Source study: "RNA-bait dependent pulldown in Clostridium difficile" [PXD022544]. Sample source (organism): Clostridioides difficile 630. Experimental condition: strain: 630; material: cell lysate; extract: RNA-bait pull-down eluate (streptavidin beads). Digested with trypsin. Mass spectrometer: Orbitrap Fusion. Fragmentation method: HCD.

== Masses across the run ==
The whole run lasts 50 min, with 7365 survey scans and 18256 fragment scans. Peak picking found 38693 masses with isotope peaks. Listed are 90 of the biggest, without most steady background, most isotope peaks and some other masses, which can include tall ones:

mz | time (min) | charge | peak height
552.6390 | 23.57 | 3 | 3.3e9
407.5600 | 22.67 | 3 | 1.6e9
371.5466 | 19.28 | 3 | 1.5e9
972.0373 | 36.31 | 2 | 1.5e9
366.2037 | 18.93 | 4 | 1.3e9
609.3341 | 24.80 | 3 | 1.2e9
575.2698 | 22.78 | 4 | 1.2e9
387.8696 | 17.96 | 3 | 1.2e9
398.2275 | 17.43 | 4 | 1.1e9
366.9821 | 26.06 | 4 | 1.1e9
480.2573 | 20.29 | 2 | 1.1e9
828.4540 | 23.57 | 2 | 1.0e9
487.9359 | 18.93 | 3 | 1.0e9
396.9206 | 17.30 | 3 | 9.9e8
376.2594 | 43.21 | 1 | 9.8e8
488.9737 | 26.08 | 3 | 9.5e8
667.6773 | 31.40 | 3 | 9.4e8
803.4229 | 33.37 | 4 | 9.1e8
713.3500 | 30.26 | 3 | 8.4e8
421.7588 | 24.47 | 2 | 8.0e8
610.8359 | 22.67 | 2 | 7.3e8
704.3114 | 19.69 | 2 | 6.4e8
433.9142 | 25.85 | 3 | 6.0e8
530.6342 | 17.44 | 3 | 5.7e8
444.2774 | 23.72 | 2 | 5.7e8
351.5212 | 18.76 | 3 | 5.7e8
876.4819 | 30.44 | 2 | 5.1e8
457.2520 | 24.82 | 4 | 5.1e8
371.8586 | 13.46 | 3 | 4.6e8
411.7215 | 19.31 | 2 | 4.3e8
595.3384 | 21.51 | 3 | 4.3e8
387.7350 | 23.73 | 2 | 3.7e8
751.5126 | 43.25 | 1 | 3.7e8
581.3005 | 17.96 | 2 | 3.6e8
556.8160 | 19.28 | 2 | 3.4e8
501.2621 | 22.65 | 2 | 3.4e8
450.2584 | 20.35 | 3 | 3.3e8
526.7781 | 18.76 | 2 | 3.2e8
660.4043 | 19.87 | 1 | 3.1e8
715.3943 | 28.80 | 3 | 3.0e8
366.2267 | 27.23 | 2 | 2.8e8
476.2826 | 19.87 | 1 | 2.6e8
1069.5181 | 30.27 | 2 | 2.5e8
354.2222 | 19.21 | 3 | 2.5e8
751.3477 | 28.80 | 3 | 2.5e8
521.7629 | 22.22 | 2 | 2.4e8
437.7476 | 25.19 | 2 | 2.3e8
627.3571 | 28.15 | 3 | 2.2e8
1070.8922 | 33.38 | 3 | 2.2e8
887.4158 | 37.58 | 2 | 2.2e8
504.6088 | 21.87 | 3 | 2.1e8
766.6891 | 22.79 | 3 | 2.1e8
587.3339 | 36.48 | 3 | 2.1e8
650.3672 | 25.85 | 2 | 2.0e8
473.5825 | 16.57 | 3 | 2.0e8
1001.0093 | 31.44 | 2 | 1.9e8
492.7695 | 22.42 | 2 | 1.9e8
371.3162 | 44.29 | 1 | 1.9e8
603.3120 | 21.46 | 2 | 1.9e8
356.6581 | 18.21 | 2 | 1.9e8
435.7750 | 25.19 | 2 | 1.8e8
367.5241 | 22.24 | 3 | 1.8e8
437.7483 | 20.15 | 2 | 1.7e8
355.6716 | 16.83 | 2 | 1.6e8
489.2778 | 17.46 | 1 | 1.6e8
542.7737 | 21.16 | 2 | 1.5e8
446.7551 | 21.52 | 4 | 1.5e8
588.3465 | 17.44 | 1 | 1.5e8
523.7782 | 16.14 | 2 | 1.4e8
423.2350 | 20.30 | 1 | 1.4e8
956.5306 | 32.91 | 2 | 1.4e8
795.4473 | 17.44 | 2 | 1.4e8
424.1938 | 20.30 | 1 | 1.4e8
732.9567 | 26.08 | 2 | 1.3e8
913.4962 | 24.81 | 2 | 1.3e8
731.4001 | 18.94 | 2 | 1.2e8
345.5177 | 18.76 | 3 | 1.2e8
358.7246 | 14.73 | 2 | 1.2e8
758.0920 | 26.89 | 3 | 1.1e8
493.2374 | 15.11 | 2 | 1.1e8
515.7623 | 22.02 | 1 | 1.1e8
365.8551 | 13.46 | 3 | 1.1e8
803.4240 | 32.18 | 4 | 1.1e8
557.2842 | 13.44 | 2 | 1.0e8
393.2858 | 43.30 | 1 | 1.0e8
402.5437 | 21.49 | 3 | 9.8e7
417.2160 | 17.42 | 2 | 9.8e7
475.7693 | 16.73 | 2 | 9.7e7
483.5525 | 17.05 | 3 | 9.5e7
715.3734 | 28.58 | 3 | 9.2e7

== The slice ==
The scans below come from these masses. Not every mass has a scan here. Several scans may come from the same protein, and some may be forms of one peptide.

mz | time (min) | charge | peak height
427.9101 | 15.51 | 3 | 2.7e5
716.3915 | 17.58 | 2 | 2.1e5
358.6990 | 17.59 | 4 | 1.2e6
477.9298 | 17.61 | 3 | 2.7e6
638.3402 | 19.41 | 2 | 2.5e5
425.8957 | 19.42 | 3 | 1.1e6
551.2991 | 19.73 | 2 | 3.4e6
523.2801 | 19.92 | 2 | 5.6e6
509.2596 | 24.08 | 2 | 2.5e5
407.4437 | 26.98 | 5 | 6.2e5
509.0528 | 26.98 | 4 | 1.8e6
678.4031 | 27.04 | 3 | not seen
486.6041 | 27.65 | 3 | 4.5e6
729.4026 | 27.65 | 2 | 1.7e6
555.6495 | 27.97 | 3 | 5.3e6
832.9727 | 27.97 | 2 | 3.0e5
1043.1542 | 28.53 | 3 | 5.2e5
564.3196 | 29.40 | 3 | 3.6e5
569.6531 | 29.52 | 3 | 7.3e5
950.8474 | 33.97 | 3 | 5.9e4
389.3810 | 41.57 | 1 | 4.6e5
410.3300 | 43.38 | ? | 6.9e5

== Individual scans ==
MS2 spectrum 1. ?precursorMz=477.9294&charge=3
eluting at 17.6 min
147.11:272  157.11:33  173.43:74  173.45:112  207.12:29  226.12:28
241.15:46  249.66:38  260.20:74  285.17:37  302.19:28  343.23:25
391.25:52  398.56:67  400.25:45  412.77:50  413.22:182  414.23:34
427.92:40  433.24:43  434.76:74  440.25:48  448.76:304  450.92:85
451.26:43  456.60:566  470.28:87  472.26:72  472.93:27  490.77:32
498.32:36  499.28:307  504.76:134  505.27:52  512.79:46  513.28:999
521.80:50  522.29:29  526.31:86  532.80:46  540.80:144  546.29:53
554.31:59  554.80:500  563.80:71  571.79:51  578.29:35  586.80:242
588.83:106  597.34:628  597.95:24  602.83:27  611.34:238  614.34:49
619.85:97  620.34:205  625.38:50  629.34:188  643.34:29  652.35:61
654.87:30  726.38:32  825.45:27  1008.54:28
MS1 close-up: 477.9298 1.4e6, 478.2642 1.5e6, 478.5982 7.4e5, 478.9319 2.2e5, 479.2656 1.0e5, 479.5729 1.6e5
Assigned peaks: {"147.11": "y1 +K", "260.20": "y2 +L", "285.17": "b2 +RQ", "413.22": "b3 +Q", "207.12": "b3++", "526.31": "b4 +I", "625.38": "b5 +V", "391.25": "b6++ +R", "448.76": "b7++ +D", "513.28": "b8++ +E", "586.80": "b9++ +M[Oxidation]", "643.34": "b10++ +L", "343.23": "y3-CH4SO", "629.34": "y10-H2O++", "440.25": "b7-NH3++", "1008.54": "b8-NH3", "504.76": "b8-NH3++", "578.29": "b9-NH3++", "498.32": "a4", "456.60": "p-CH4SO+++", "472.26": "p-NH3+++"}
Best candidate: RQQIVRDEM[Oxidation]LK (99%)
Source protein: Translation initiation factor IF-2 (infB, Q18BH4)

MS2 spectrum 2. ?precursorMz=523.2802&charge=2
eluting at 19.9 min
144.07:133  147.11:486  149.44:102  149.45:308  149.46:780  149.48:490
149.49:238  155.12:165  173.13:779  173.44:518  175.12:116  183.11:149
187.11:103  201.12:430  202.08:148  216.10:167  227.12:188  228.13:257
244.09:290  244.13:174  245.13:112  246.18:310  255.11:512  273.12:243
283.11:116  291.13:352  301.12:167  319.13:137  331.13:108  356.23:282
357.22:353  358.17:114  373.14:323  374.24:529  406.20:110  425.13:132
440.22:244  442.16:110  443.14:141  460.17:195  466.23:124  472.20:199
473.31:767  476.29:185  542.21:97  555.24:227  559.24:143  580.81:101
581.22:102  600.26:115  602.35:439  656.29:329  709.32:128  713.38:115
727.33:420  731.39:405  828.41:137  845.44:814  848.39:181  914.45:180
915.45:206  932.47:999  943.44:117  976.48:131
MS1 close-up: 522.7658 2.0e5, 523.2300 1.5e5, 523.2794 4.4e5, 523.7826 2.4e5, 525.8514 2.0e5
Assigned peaks: {"147.11": "y1 +K", "246.18": "y2 +V", "374.24": "y3 +Q", "473.31": "y4 +V", "602.35": "y5 +E", "731.39": "y6 +E", "845.44": "y7 +N", "932.47": "y8 +S", "201.12": "b2 +LS", "356.23": "y3-H2O", "357.22": "y3-NH3", "713.38": "y6-H2O", "828.41": "y7-NH3", "915.45": "y8-NH3", "183.11": "b2-H2O", "555.24": "b5-H2O", "173.13": "a2", "202.08": "internal-SN", "216.10": "internal-NE-CO", "228.13": "internal-VQ", "244.09": "internal-NE", "331.13": "internal-SNE", "373.14": "internal-NEE", "460.17": "internal-SNEE", "472.20": "internal-NEEV"}
Best candidate: LSNEEVQVK (99%)
Source protein: Translation initiation factor IF-2 (infB, Q18BH4)

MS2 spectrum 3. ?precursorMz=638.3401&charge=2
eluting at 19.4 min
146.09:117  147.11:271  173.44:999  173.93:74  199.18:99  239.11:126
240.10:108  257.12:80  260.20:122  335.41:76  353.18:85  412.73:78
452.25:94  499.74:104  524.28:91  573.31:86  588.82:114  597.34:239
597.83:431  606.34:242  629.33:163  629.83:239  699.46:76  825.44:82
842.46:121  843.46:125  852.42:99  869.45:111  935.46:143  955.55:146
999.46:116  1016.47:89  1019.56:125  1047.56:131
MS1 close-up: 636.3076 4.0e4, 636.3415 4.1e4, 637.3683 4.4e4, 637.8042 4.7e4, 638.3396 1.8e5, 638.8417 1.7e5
Against scan 1, the neutral mass is about 156.10 Da lighter. The peaks in common include that scan's y1 and y2. Moved by the same mass: scan 1's b3 to 257.12 (b2 here).
Assigned peaks: {"147.11": "y1 +K", "260.20": "y2 +L", "1019.56": "y8", "257.12": "b2 +QQ", "869.45": "b7", "1016.47": "b8 +M[Oxidation]", "955.55": "y8-CH4SO", "239.11": "b2-H2O", "240.10": "b2-NH3", "353.18": "b3-NH3", "452.25": "b4-NH3", "852.42": "b7-NH3", "999.46": "b8-NH3", "499.74": "b8-H2O++", "606.34": "p-CH4SO++", "629.33": "p-H2O++", "629.83": "p-NH3++"}
Best candidate: QQIVRDEM[Oxidation]LK (90%)
Source protein: Translation initiation factor IF-2 (infB, Q18BH4)

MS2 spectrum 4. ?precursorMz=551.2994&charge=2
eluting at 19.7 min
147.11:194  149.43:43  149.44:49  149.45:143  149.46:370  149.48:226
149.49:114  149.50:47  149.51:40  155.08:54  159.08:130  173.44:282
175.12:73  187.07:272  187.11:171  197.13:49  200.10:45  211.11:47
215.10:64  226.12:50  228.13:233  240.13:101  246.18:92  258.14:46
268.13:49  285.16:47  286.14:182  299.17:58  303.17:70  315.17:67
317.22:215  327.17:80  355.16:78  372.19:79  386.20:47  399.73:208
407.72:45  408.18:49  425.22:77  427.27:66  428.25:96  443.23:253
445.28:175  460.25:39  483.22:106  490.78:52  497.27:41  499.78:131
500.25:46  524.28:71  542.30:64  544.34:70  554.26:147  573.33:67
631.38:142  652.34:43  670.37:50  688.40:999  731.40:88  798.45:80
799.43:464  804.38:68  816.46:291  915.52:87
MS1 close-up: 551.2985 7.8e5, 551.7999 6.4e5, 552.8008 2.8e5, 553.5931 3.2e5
Assigned peaks: {"147.11": "y1 +K", "246.18": "y2 +V", "317.22": "y3 +A", "445.28": "y4 +Q", "544.34": "y5 +V", "631.38": "y6 +S", "688.40": "y7 +G", "816.46": "y8 +Q", "915.52": "y9 +V", "187.07": "b2 +AD", "286.14": "b3 +V", "427.27": "y4-H2O", "428.25": "y4-NH3", "798.45": "y8-H2O", "799.43": "y8-NH3", "399.73": "y8-H2O++", "268.13": "b3-H2O", "159.08": "a2", "258.14": "a3", "542.30": "p-H2O++", "187.11": "internal-SV", "200.10": "internal-QA", "215.10": "internal-DV", "228.13": "internal-VQ", "285.16": "internal-VQG", "299.17": "internal-VQA", "315.17": "internal-SVQ", "372.19": "internal-VQGS", "386.20": "internal-SVQA"}
Best candidate: ADVQGSVQAVK (99%)
Source protein: Translation initiation factor IF-2 (infB, Q18BH4)

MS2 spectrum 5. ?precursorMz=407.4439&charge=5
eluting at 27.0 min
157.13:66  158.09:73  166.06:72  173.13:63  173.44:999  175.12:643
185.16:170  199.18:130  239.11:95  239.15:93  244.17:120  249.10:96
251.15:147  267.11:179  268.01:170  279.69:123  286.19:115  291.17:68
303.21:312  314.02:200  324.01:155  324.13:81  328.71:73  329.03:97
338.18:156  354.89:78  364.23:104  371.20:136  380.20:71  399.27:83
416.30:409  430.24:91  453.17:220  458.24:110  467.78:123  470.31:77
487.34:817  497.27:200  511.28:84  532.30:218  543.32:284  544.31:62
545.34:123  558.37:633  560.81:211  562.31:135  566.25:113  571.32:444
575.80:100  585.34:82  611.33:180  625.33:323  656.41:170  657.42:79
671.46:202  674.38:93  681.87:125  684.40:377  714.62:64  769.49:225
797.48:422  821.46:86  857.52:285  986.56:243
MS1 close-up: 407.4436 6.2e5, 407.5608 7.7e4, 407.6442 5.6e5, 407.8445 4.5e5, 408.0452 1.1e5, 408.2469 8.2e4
Assigned peaks: {"175.12": "y1 +R", "303.21": "y2 +K", "416.30": "y3 +L", "487.34": "y4 +A", "244.17": "y4++", "558.37": "y5 +A", "279.69": "y5++", "671.46": "y6 +L", "857.52": "y8 +GE", "986.56": "y9 +E", "562.31": "y10++ +H", "571.32": "b5", "684.40": "b6 +I", "797.48": "b7 +I", "681.87": "b12++", "158.09": "y1-NH3", "286.19": "y2-NH3", "399.27": "y3-NH3", "470.31": "y4-NH3", "185.16": "a2", "543.32": "a5", "656.41": "a6", "769.49": "a7", "239.11": "internal-HE-CO", "249.10": "internal-HE-H2O", "251.15": "internal-IH", "267.11": "internal-HE", "324.13": "internal-HEG", "364.23": "internal-IIH", "371.20": "internal-VRD", "453.17": "internal-HEGE"}
Best candidate: LVRDSIIIHEGELAALKR (99%)
Source protein: Translation initiation factor IF-2 (infB, Q18BH4)

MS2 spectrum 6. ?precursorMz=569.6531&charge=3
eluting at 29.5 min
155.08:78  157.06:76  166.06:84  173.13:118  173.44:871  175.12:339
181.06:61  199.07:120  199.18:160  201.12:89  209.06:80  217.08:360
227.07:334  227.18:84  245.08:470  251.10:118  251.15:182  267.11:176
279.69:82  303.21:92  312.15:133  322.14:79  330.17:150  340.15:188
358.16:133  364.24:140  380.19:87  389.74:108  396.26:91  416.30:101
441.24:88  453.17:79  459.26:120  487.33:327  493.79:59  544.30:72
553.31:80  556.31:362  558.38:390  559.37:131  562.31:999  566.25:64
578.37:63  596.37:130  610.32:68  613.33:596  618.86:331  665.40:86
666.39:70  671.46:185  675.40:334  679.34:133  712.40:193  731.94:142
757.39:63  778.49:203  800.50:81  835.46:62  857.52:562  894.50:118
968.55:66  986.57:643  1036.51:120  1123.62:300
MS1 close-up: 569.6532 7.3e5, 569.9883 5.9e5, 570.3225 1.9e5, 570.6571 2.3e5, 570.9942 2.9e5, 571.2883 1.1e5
Relative to scan 5, this peptide measures about 326.25 Da lighter. Shared peaks include that scan's y3, y4, y5, y5++, y6, y8, y9 and y10++. Moved by the same mass: that scan's b5 to 245.08 (b2 here), b6 to 358.16 (b3 here).
Assigned peaks: {"175.12": "y1 +R", "303.21": "y2 +K", "416.30": "y3 +L", "487.33": "y4 +A", "558.38": "y5 +A", "279.69": "y5++", "671.46": "y6 +L", "800.50": "y7 +E", "857.52": "y8 +G", "986.57": "y9 +E", "493.79": "y9++", "1123.62": "y10 +H", "562.31": "y10++", "618.86": "y11++ +I", "675.40": "y12++ +I", "731.94": "y13++ +I", "245.08": "b2 +[Acetyl]-DS", "358.16": "b3 +I", "1036.51": "b9", "968.55": "y9-H2O", "553.31": "y10-H2O++", "666.39": "y12-H2O++", "227.07": "b2-H2O", "340.15": "b3-H2O", "217.08": "a2", "330.17": "a3", "173.13": "internal-SI-CO", "199.18": "internal-II-CO", "201.12": "internal-SI", "227.18": "internal-II", "251.15": "internal-IH", "267.11": "internal-HE", "364.24": "internal-IIH", "380.19": "internal-IHE", "453.17": "internal-HEGE"}
Best candidate: [Acetyl]-DSIIIHEGELAALKR (85%); else none of these (15%)
Source protein: Translation initiation factor IF-2 (infB, Q18BH4)

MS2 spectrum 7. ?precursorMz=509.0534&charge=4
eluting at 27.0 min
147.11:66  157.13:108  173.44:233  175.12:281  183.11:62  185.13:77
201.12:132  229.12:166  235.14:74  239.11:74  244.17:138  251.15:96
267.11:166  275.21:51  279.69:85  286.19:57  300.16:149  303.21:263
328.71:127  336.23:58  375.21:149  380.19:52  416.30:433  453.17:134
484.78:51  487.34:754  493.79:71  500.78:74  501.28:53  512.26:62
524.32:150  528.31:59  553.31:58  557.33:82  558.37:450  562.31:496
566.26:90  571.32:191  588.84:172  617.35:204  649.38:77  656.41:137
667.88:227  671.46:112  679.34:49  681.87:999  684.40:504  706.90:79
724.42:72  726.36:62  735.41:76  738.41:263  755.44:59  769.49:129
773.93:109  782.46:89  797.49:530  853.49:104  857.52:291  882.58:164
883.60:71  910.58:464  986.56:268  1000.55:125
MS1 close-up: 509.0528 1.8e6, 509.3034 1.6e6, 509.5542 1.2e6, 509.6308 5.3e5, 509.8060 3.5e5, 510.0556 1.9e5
The same neutral mass as scan 5, at another charge and at about the same time. Recurring here: scan 5's y4, y4++, y5, y5++, y6, y8, y9 and y10++.
Assigned peaks: {"175.12": "y1 +R", "303.21": "y2 +K", "416.30": "y3 +L", "487.34": "y4 +A", "244.17": "y4++", "558.37": "y5 +A", "279.69": "y5++", "671.46": "y6 +L", "336.23": "y6++", "857.52": "y8 +GE", "986.56": "y9 +E", "493.79": "y9++", "562.31": "y10++ +H", "375.21": "y10+++", "571.32": "b5", "684.40": "b6 +I", "797.49": "b7 +I", "910.58": "b8 +I", "524.32": "b9++ +H", "588.84": "b10++ +E", "617.35": "b11++ +G", "681.87": "b12++ +E", "738.41": "b13++ +L", "773.93": "b14++ +A", "286.19": "y2-NH3", "484.78": "y9-H2O++", "553.31": "b5-H2O", "656.41": "a6", "769.49": "a7", "882.58": "a8", "157.13": "internal-LA-CO", "183.11": "internal-SI-H2O", "185.13": "internal-LA", "201.12": "internal-SI", "239.11": "internal-HE-CO", "251.15": "internal-IH", "267.11": "internal-HE", "300.16": "internal-GEL", "380.19": "internal-IHE", "453.17": "internal-HEGE"}
Best candidate: LVRDSIIIHEGELAALKR (99%)
Source protein: Translation initiation factor IF-2 (infB, Q18BH4)

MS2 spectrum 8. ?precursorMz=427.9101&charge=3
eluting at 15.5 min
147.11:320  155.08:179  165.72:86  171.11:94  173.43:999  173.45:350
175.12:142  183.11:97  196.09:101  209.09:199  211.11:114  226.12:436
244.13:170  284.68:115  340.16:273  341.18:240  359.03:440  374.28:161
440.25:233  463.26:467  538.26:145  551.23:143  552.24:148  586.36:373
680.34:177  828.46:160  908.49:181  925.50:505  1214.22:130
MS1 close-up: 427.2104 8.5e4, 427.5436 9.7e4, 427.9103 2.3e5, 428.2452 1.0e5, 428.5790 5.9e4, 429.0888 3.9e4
Assigned peaks: {"147.11": "y1 +K", "374.28": "y3 +KV", "586.36": "y5 +PD", "828.46": "y8 +GAN", "925.50": "y9 +P", "463.26": "y9++", "284.68": "y5-H2O++", "908.49": "y9-NH3", "211.11": "b2-H2O", "226.12": "internal-PGA", "340.16": "internal-PGAN", "341.18": "internal-DKP", "440.25": "internal-PDKV", "552.24": "internal-PGANPD"}
Best candidate: IDKPGANPDKVK (90%)
Source protein: Translation initiation factor IF-2 (infB, Q18BH4)

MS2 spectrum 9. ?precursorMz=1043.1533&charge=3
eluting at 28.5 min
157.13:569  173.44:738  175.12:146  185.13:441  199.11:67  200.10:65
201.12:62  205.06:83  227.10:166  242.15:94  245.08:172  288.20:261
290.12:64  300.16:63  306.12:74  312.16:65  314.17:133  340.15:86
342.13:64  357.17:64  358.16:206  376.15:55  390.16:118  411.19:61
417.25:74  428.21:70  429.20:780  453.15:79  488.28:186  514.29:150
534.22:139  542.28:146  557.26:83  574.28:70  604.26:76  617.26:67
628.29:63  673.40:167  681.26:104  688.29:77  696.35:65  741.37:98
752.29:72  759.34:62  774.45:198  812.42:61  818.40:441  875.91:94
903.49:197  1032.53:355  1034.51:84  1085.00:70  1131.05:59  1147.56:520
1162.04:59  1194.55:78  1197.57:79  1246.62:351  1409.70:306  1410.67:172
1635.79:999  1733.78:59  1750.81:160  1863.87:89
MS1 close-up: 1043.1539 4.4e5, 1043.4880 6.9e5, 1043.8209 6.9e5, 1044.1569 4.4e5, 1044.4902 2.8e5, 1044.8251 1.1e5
Assigned peaks: {"175.12": "y1 +R", "288.20": "y2 +I", "417.25": "y3 +E", "488.28": "y4 +A", "673.40": "y6 +GK", "774.45": "y7 +T", "903.49": "y8 +E", "1032.53": "y9 +E", "1147.56": "y10 +D", "574.28": "y10++", "1246.62": "y11 +V", "1409.70": "y12 +Y", "1635.79": "y14 +PE", "818.40": "y14++", "1750.81": "y15 +D", "875.91": "y15++", "1085.00": "y19++", "185.13": "b2 +AI", "314.17": "b3 +E", "429.20": "b4 +D", "542.28": "b5 +I", "812.42": "b8 +QAA", "1733.78": "y15-NH3", "411.19": "b4-H2O", "157.13": "a2", "514.29": "a5", "199.11": "internal-PE-CO", "200.10": "internal-QA", "205.06": "internal-GM[Oxidation]", "227.10": "internal-PE", "242.15": "internal-IQ", "245.08": "internal-ED", "290.12": "internal-AAM[Oxidation]", "340.15": "internal-IED-H2O", "342.13": "internal-DPE", "358.16": "internal-IED", "376.15": "internal-M[Oxidation]LD", "390.16": "internal-PEY", "428.21": "internal-DIQA", "453.15": "internal-M[Oxidation]TGM[Oxidation]", "604.26": "internal-PEYVD"}
Best candidate: AIEDIQAAM[Oxidation]TGM[Oxidation]LDPEYVDEETGKAEIR (99%)
Source protein: Translation initiation factor IF-2 (infB, Q18BH4)

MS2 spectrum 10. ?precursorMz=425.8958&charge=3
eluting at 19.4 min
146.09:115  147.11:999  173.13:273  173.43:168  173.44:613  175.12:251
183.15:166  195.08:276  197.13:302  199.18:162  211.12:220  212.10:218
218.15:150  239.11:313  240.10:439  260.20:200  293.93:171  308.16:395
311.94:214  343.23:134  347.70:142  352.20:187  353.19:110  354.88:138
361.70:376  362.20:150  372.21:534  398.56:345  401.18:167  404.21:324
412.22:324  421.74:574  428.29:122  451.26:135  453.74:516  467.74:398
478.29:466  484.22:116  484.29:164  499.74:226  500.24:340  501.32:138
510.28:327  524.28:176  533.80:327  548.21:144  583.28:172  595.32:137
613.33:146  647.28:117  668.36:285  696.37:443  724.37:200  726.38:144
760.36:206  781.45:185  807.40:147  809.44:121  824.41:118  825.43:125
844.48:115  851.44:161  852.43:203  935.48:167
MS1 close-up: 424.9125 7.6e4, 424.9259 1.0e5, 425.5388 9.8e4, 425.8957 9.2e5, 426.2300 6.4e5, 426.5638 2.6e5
Assigned peaks: {"147.11": "y1 +K", "260.20": "y2 +L", "807.40": "y6", "404.21": "y6++", "453.74": "y7++ +V", "510.28": "y8++ +I", "343.23": "y3-CH4SO", "372.21": "y6-CH4SO++", "421.74": "y7-CH4SO++", "239.11": "b2-H2O", "240.10": "b2-NH3", "352.20": "b3-H2O", "353.19": "b3-NH3", "451.26": "b4-H2O", "361.70": "b6-H2O++", "362.20": "b6-NH3++", "851.44": "b7-H2O", "852.43": "b7-NH3", "499.74": "b8-H2O++", "401.18": "internal-RDE", "500.24": "internal-VRDE", "548.21": "internal-RDEM[Oxidation]"}
Best candidate: QQIVRDEM[Oxidation]LK (99%)
Source protein: Translation initiation factor IF-2 (infB, Q18BH4)

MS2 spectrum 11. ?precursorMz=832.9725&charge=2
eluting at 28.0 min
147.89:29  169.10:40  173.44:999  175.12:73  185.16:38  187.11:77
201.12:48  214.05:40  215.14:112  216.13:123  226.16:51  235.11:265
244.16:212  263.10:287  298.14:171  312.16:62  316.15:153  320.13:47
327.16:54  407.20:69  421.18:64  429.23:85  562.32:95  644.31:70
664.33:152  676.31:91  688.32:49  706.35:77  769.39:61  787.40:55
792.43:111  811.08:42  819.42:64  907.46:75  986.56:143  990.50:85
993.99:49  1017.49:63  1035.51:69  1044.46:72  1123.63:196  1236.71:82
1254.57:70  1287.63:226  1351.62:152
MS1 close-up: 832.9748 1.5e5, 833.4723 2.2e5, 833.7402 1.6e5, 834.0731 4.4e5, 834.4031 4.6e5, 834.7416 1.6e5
Relative to scan 6, this peptide measures about 42.01 Da lighter. Recurring here: scan 6's y1, y9, y10 and y10++. Moved by the same mass: that scan's b3 to 316.15.
Assigned peaks: {"175.12": "y1 +R", "986.56": "y9", "1123.63": "y10 +H", "562.32": "y10++", "1236.71": "y11 +I", "316.15": "b3 +DSI", "429.23": "b4 +I", "298.14": "b3-H2O"}
Best candidate: DSIIIHEGELAALKR (90%)
Source protein: Translation initiation factor IF-2 (infB, Q18BH4)

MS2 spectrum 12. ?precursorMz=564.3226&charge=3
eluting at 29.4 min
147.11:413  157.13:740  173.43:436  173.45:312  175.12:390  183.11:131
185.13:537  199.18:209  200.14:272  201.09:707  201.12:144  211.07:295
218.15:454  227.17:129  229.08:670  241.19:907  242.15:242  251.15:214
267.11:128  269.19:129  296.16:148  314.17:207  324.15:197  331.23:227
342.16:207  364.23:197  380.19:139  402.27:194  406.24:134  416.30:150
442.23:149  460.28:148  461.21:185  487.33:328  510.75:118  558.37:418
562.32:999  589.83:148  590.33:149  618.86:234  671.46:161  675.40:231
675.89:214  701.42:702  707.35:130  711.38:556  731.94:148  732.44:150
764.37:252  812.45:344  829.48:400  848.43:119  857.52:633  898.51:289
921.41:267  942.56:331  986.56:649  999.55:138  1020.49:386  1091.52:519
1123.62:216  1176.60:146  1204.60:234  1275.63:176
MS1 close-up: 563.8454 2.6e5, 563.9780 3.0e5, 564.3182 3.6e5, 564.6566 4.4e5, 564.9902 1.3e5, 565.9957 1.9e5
Compared with scan 11, this peptide measures about 26.02 Da heavier. Recurring here: that scan's y1, y9, y10 and y10++. Moved by the same mass: scan 11's b3 to 342.16.
Assigned peaks: {"175.12": "y1 +R", "416.30": "y3 +LK", "487.33": "y4 +A", "558.37": "y5 +A", "671.46": "y6 +L", "857.52": "y8 +GE", "986.56": "y9 +E", "1123.62": "y10 +H", "562.32": "y10++", "618.86": "y11++ +I", "675.40": "y12++ +I", "731.94": "y13++ +I", "229.08": "b2 +[Delta:H(2)C(2)]-DS", "342.16": "b3 +I", "1020.49": "b9", "510.75": "b9++", "1204.60": "b11 +LA", "1275.63": "b12 +A", "200.14": "y3-NH3++", "211.07": "b2-H2O", "324.15": "b3-H2O", "201.09": "a2", "314.17": "a3", "157.13": "internal-LA-CO", "183.11": "internal-SI-H2O", "185.13": "internal-LA", "199.18": "internal-II-CO", "201.12": "internal-SI", "227.17": "internal-II", "251.15": "internal-IH", "267.11": "internal-HE", "364.23": "internal-IIH", "380.19": "internal-IHE", "732.44": "y13++ isotope"}
Best candidate: [Delta:H(2)C(2)]-DSIIIHEGELAALKR (70%); else none of these (30%)
Source protein: Translation initiation factor IF-2 (infB, Q18BH4), if the peptide is right

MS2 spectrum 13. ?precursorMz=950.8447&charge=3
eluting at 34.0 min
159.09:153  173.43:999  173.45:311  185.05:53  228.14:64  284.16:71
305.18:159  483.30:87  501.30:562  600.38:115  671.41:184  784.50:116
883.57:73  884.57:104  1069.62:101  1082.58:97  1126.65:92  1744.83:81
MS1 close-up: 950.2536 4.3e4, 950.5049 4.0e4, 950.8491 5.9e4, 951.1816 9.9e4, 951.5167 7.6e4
Assigned peaks: {"305.18": "y3 +SAK", "501.30": "y5 +PV", "600.38": "y6 +V", "671.41": "y7 +A", "784.50": "y8 +I", "883.57": "y9 +V", "1069.62": "y11 +GE", "1126.65": "y12 +G", "1082.58": "b10", "483.30": "y5-H2O", "284.16": "internal-PVS", "159.09": "W immonium"}
Best candidate: VKQELADQGLLVEDWGGEVIAVPVSAK (90%)
Source protein: Translation initiation factor IF-2 (infB, Q18BH4)

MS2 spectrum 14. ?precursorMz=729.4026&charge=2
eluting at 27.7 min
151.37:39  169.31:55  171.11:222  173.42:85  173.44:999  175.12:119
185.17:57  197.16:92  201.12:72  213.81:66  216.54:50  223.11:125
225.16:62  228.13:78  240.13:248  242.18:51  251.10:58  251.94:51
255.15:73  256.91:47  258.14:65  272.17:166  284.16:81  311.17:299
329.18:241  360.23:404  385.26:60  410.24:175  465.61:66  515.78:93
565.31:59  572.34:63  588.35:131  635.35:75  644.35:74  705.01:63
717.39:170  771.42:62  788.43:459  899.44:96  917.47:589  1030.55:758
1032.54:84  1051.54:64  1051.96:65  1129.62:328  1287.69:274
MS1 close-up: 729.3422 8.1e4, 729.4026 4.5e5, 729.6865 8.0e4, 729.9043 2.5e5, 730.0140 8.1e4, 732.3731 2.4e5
Assigned peaks: {"175.12": "y1 +R", "360.23": "y3 +KG", "588.35": "y5 +LD", "717.39": "y6 +E", "788.43": "y7 +A", "917.47": "y8 +E", "1030.55": "y9 +I", "515.78": "y9++", "1129.62": "y10 +V", "565.31": "y10++", "1287.69": "y12 +GT", "644.35": "y12++", "171.11": "b2 +AV", "228.13": "b3 +G", "329.18": "b4 +T", "311.17": "b4-H2O", "410.24": "b5-H2O", "201.12": "internal-TV", "240.13": "internal-VGT-H2O", "258.14": "internal-VGT"}
Best candidate: AVGTVIEAELDKGR (99%)
Source protein: Translation initiation factor IF-2 (infB, Q18BH4)

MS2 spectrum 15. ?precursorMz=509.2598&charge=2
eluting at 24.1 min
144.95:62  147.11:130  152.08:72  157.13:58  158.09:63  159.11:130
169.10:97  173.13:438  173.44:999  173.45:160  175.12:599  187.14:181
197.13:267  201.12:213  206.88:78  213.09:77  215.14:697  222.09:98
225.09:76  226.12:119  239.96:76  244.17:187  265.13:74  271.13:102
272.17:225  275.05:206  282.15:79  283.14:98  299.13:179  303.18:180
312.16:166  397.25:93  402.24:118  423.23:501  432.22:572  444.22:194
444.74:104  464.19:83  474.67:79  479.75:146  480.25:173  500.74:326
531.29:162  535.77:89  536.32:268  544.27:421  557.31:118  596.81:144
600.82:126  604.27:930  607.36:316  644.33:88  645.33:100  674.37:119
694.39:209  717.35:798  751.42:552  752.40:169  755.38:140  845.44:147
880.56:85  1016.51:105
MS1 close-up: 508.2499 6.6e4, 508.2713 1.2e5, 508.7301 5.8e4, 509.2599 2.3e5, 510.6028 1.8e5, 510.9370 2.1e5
Assigned peaks: -
Best candidate: no reliable match

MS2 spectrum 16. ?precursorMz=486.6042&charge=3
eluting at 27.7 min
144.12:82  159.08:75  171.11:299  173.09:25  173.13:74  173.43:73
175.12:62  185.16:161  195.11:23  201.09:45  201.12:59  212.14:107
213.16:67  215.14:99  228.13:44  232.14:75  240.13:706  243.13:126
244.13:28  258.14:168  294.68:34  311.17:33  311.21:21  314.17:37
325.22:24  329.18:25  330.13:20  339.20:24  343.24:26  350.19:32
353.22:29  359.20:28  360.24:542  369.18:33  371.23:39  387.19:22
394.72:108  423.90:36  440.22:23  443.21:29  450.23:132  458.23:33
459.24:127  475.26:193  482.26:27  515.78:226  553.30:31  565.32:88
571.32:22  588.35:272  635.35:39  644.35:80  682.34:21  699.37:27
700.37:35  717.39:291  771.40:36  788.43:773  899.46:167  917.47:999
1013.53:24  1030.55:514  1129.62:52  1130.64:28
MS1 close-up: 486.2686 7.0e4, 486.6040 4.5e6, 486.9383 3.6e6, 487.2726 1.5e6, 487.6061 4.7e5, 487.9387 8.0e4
Same neutral mass as scan 14, at another charge and at about the same time. Recurring here: that scan's y6, y7, y8, y9, y9++, y10, y10++ and y12++.
Assigned peaks: {"175.12": "y1 +R", "232.14": "y2 +G", "360.24": "y3 +K", "475.26": "y4 +D", "588.35": "y5 +L", "294.68": "y5++", "717.39": "y6 +E", "359.20": "y6++", "788.43": "y7 +A", "394.72": "y7++", "917.47": "y8 +E", "459.24": "y8++", "1030.55": "y9 +I", "515.78": "y9++", "1129.62": "y10 +V", "565.32": "y10++", "644.35": "y12++ +GT", "171.11": "b2 +AV", "228.13": "b3 +G", "329.18": "b4 +T", "458.23": "y4-NH3", "571.32": "y5-NH3", "699.37": "y6-H2O", "350.19": "y6-H2O++", "771.40": "y7-NH3", "899.46": "y8-H2O", "450.23": "y8-H2O++", "1013.53": "y9-NH3", "635.35": "y12-H2O++", "311.17": "b4-H2O", "159.08": "internal-GT", "173.09": "internal-EA-CO", "173.13": "internal-TV-CO", "185.16": "internal-VI-CO", "201.09": "internal-EA", "201.12": "internal-TV", "213.16": "internal-VI", "215.14": "internal-IE-CO", "240.13": "internal-VGT-H2O", "243.13": "internal-IE", "258.14": "internal-VGT", "314.17": "internal-IEA", "330.13": "internal-EAE", "371.23": "internal-GTVI", "443.21": "internal-IEAE"}
Best candidate: AVGTVIEAELDKGR (99%)
Source protein: Translation initiation factor IF-2 (infB, Q18BH4)

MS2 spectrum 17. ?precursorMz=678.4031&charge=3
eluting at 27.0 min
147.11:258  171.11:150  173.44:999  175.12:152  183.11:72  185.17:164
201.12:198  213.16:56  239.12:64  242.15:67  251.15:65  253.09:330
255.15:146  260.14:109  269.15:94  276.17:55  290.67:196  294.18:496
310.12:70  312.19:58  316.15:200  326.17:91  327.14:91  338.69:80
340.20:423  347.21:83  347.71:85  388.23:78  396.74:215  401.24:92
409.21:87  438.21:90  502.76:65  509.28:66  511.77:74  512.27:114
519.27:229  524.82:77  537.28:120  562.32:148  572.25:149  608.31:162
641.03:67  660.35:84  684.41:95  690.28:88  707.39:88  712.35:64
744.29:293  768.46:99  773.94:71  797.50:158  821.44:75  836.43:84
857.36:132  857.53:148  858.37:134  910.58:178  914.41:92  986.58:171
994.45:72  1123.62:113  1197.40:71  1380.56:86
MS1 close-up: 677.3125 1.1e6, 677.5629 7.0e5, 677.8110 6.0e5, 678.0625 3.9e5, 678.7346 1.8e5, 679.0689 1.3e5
Same neutral mass as scan 7, in a different charge state and at about the same time. The peaks in common include that scan's b6, b7, b8, b14++, y1, y8, y9 and y10++.
Assigned peaks: {"175.12": "y1 +R", "857.53": "y8", "986.58": "y9 +E", "1123.62": "y10 +H", "562.32": "y10++", "213.16": "b2 +LV", "684.41": "b6", "797.50": "b7 +I", "910.58": "b8 +I", "773.94": "b14++", "185.17": "a2"}
Best candidate: LVRDSIIIHEGELAALKR (90%)
Source protein: Translation initiation factor IF-2 (infB, Q18BH4)

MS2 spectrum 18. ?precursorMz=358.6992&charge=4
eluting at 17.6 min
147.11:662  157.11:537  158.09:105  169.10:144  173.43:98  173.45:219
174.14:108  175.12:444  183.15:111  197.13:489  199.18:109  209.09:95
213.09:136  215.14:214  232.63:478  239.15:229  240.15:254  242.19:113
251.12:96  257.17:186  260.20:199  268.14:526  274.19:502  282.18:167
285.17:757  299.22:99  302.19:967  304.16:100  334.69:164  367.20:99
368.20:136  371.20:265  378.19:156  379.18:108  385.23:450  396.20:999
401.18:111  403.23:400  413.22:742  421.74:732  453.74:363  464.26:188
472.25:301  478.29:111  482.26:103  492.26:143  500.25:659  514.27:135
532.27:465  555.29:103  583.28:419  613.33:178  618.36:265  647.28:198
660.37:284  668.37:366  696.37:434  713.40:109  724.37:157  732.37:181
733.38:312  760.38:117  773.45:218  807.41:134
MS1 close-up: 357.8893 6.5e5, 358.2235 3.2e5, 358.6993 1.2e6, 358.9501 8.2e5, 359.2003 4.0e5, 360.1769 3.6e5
The same neutral mass as scan 1, at another charge and at about the same time. The peaks in common include scan 1's b2, b3, y1 and y2.
Assigned peaks: {"147.11": "y1 +K", "260.20": "y2 +L", "807.41": "y6", "453.74": "y7++ +V", "285.17": "b2 +RQ", "413.22": "b3 +Q", "242.19": "y2-H2O", "421.74": "y7-CH4SO++", "268.14": "b2-NH3", "396.20": "b3-NH3", "257.17": "a2", "385.23": "a3", "371.20": "internal-VRD", "500.25": "internal-VRDE"}
Best candidate: RQQIVRDEM[Oxidation]LK (99%)
Source protein: Translation initiation factor IF-2 (infB, Q18BH4)

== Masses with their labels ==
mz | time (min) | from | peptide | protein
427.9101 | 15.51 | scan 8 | IDKPGANPDKVK | infB
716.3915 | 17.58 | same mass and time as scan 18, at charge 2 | RQQIVRDEM[Oxidation]LK | infB
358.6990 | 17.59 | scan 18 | RQQIVRDEM[Oxidation]LK | infB
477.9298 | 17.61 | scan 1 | RQQIVRDEM[Oxidation]LK | infB
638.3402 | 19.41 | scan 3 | QQIVRDEM[Oxidation]LK | infB
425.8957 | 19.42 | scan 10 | QQIVRDEM[Oxidation]LK | infB
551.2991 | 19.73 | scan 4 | ADVQGSVQAVK | infB
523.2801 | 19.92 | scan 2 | LSNEEVQVK | infB
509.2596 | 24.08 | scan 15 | no label | -
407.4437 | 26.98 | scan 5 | LVRDSIIIHEGELAALKR | infB
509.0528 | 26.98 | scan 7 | LVRDSIIIHEGELAALKR | infB
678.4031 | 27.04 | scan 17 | LVRDSIIIHEGELAALKR | infB
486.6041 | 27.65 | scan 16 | AVGTVIEAELDKGR | infB
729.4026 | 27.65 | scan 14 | AVGTVIEAELDKGR | infB
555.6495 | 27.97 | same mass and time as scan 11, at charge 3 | DSIIIHEGELAALKR | infB
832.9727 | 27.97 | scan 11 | DSIIIHEGELAALKR | infB
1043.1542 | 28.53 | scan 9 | AIEDIQAAM[Oxidation]TGM[Oxidation]LDPEYVDEETGKAEIR | infB
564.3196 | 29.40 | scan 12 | [Delta:H(2)C(2)]-DSIIIHEGELAALKR (uncertain) | infB, if the peptide is right
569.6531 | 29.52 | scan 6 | [Acetyl]-DSIIIHEGELAALKR | infB
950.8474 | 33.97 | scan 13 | VKQELADQGLLVEDWGGEVIAVPVSAK | infB
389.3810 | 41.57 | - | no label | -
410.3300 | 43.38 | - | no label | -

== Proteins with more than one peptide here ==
- Scans 1, 2, 3, 4, 5, 6, 7, 8, 9, 10, 11, 13, 14, 16, 17 and 18: 10 peptides of Translation initiation factor IF-2 (infB, Q18BH4). These scans cover residues 257-293, 322-335, 414-424, 452-462, 468-476, 531-558 and 587-604 of its 646 residues. Scan 12 may belong here too.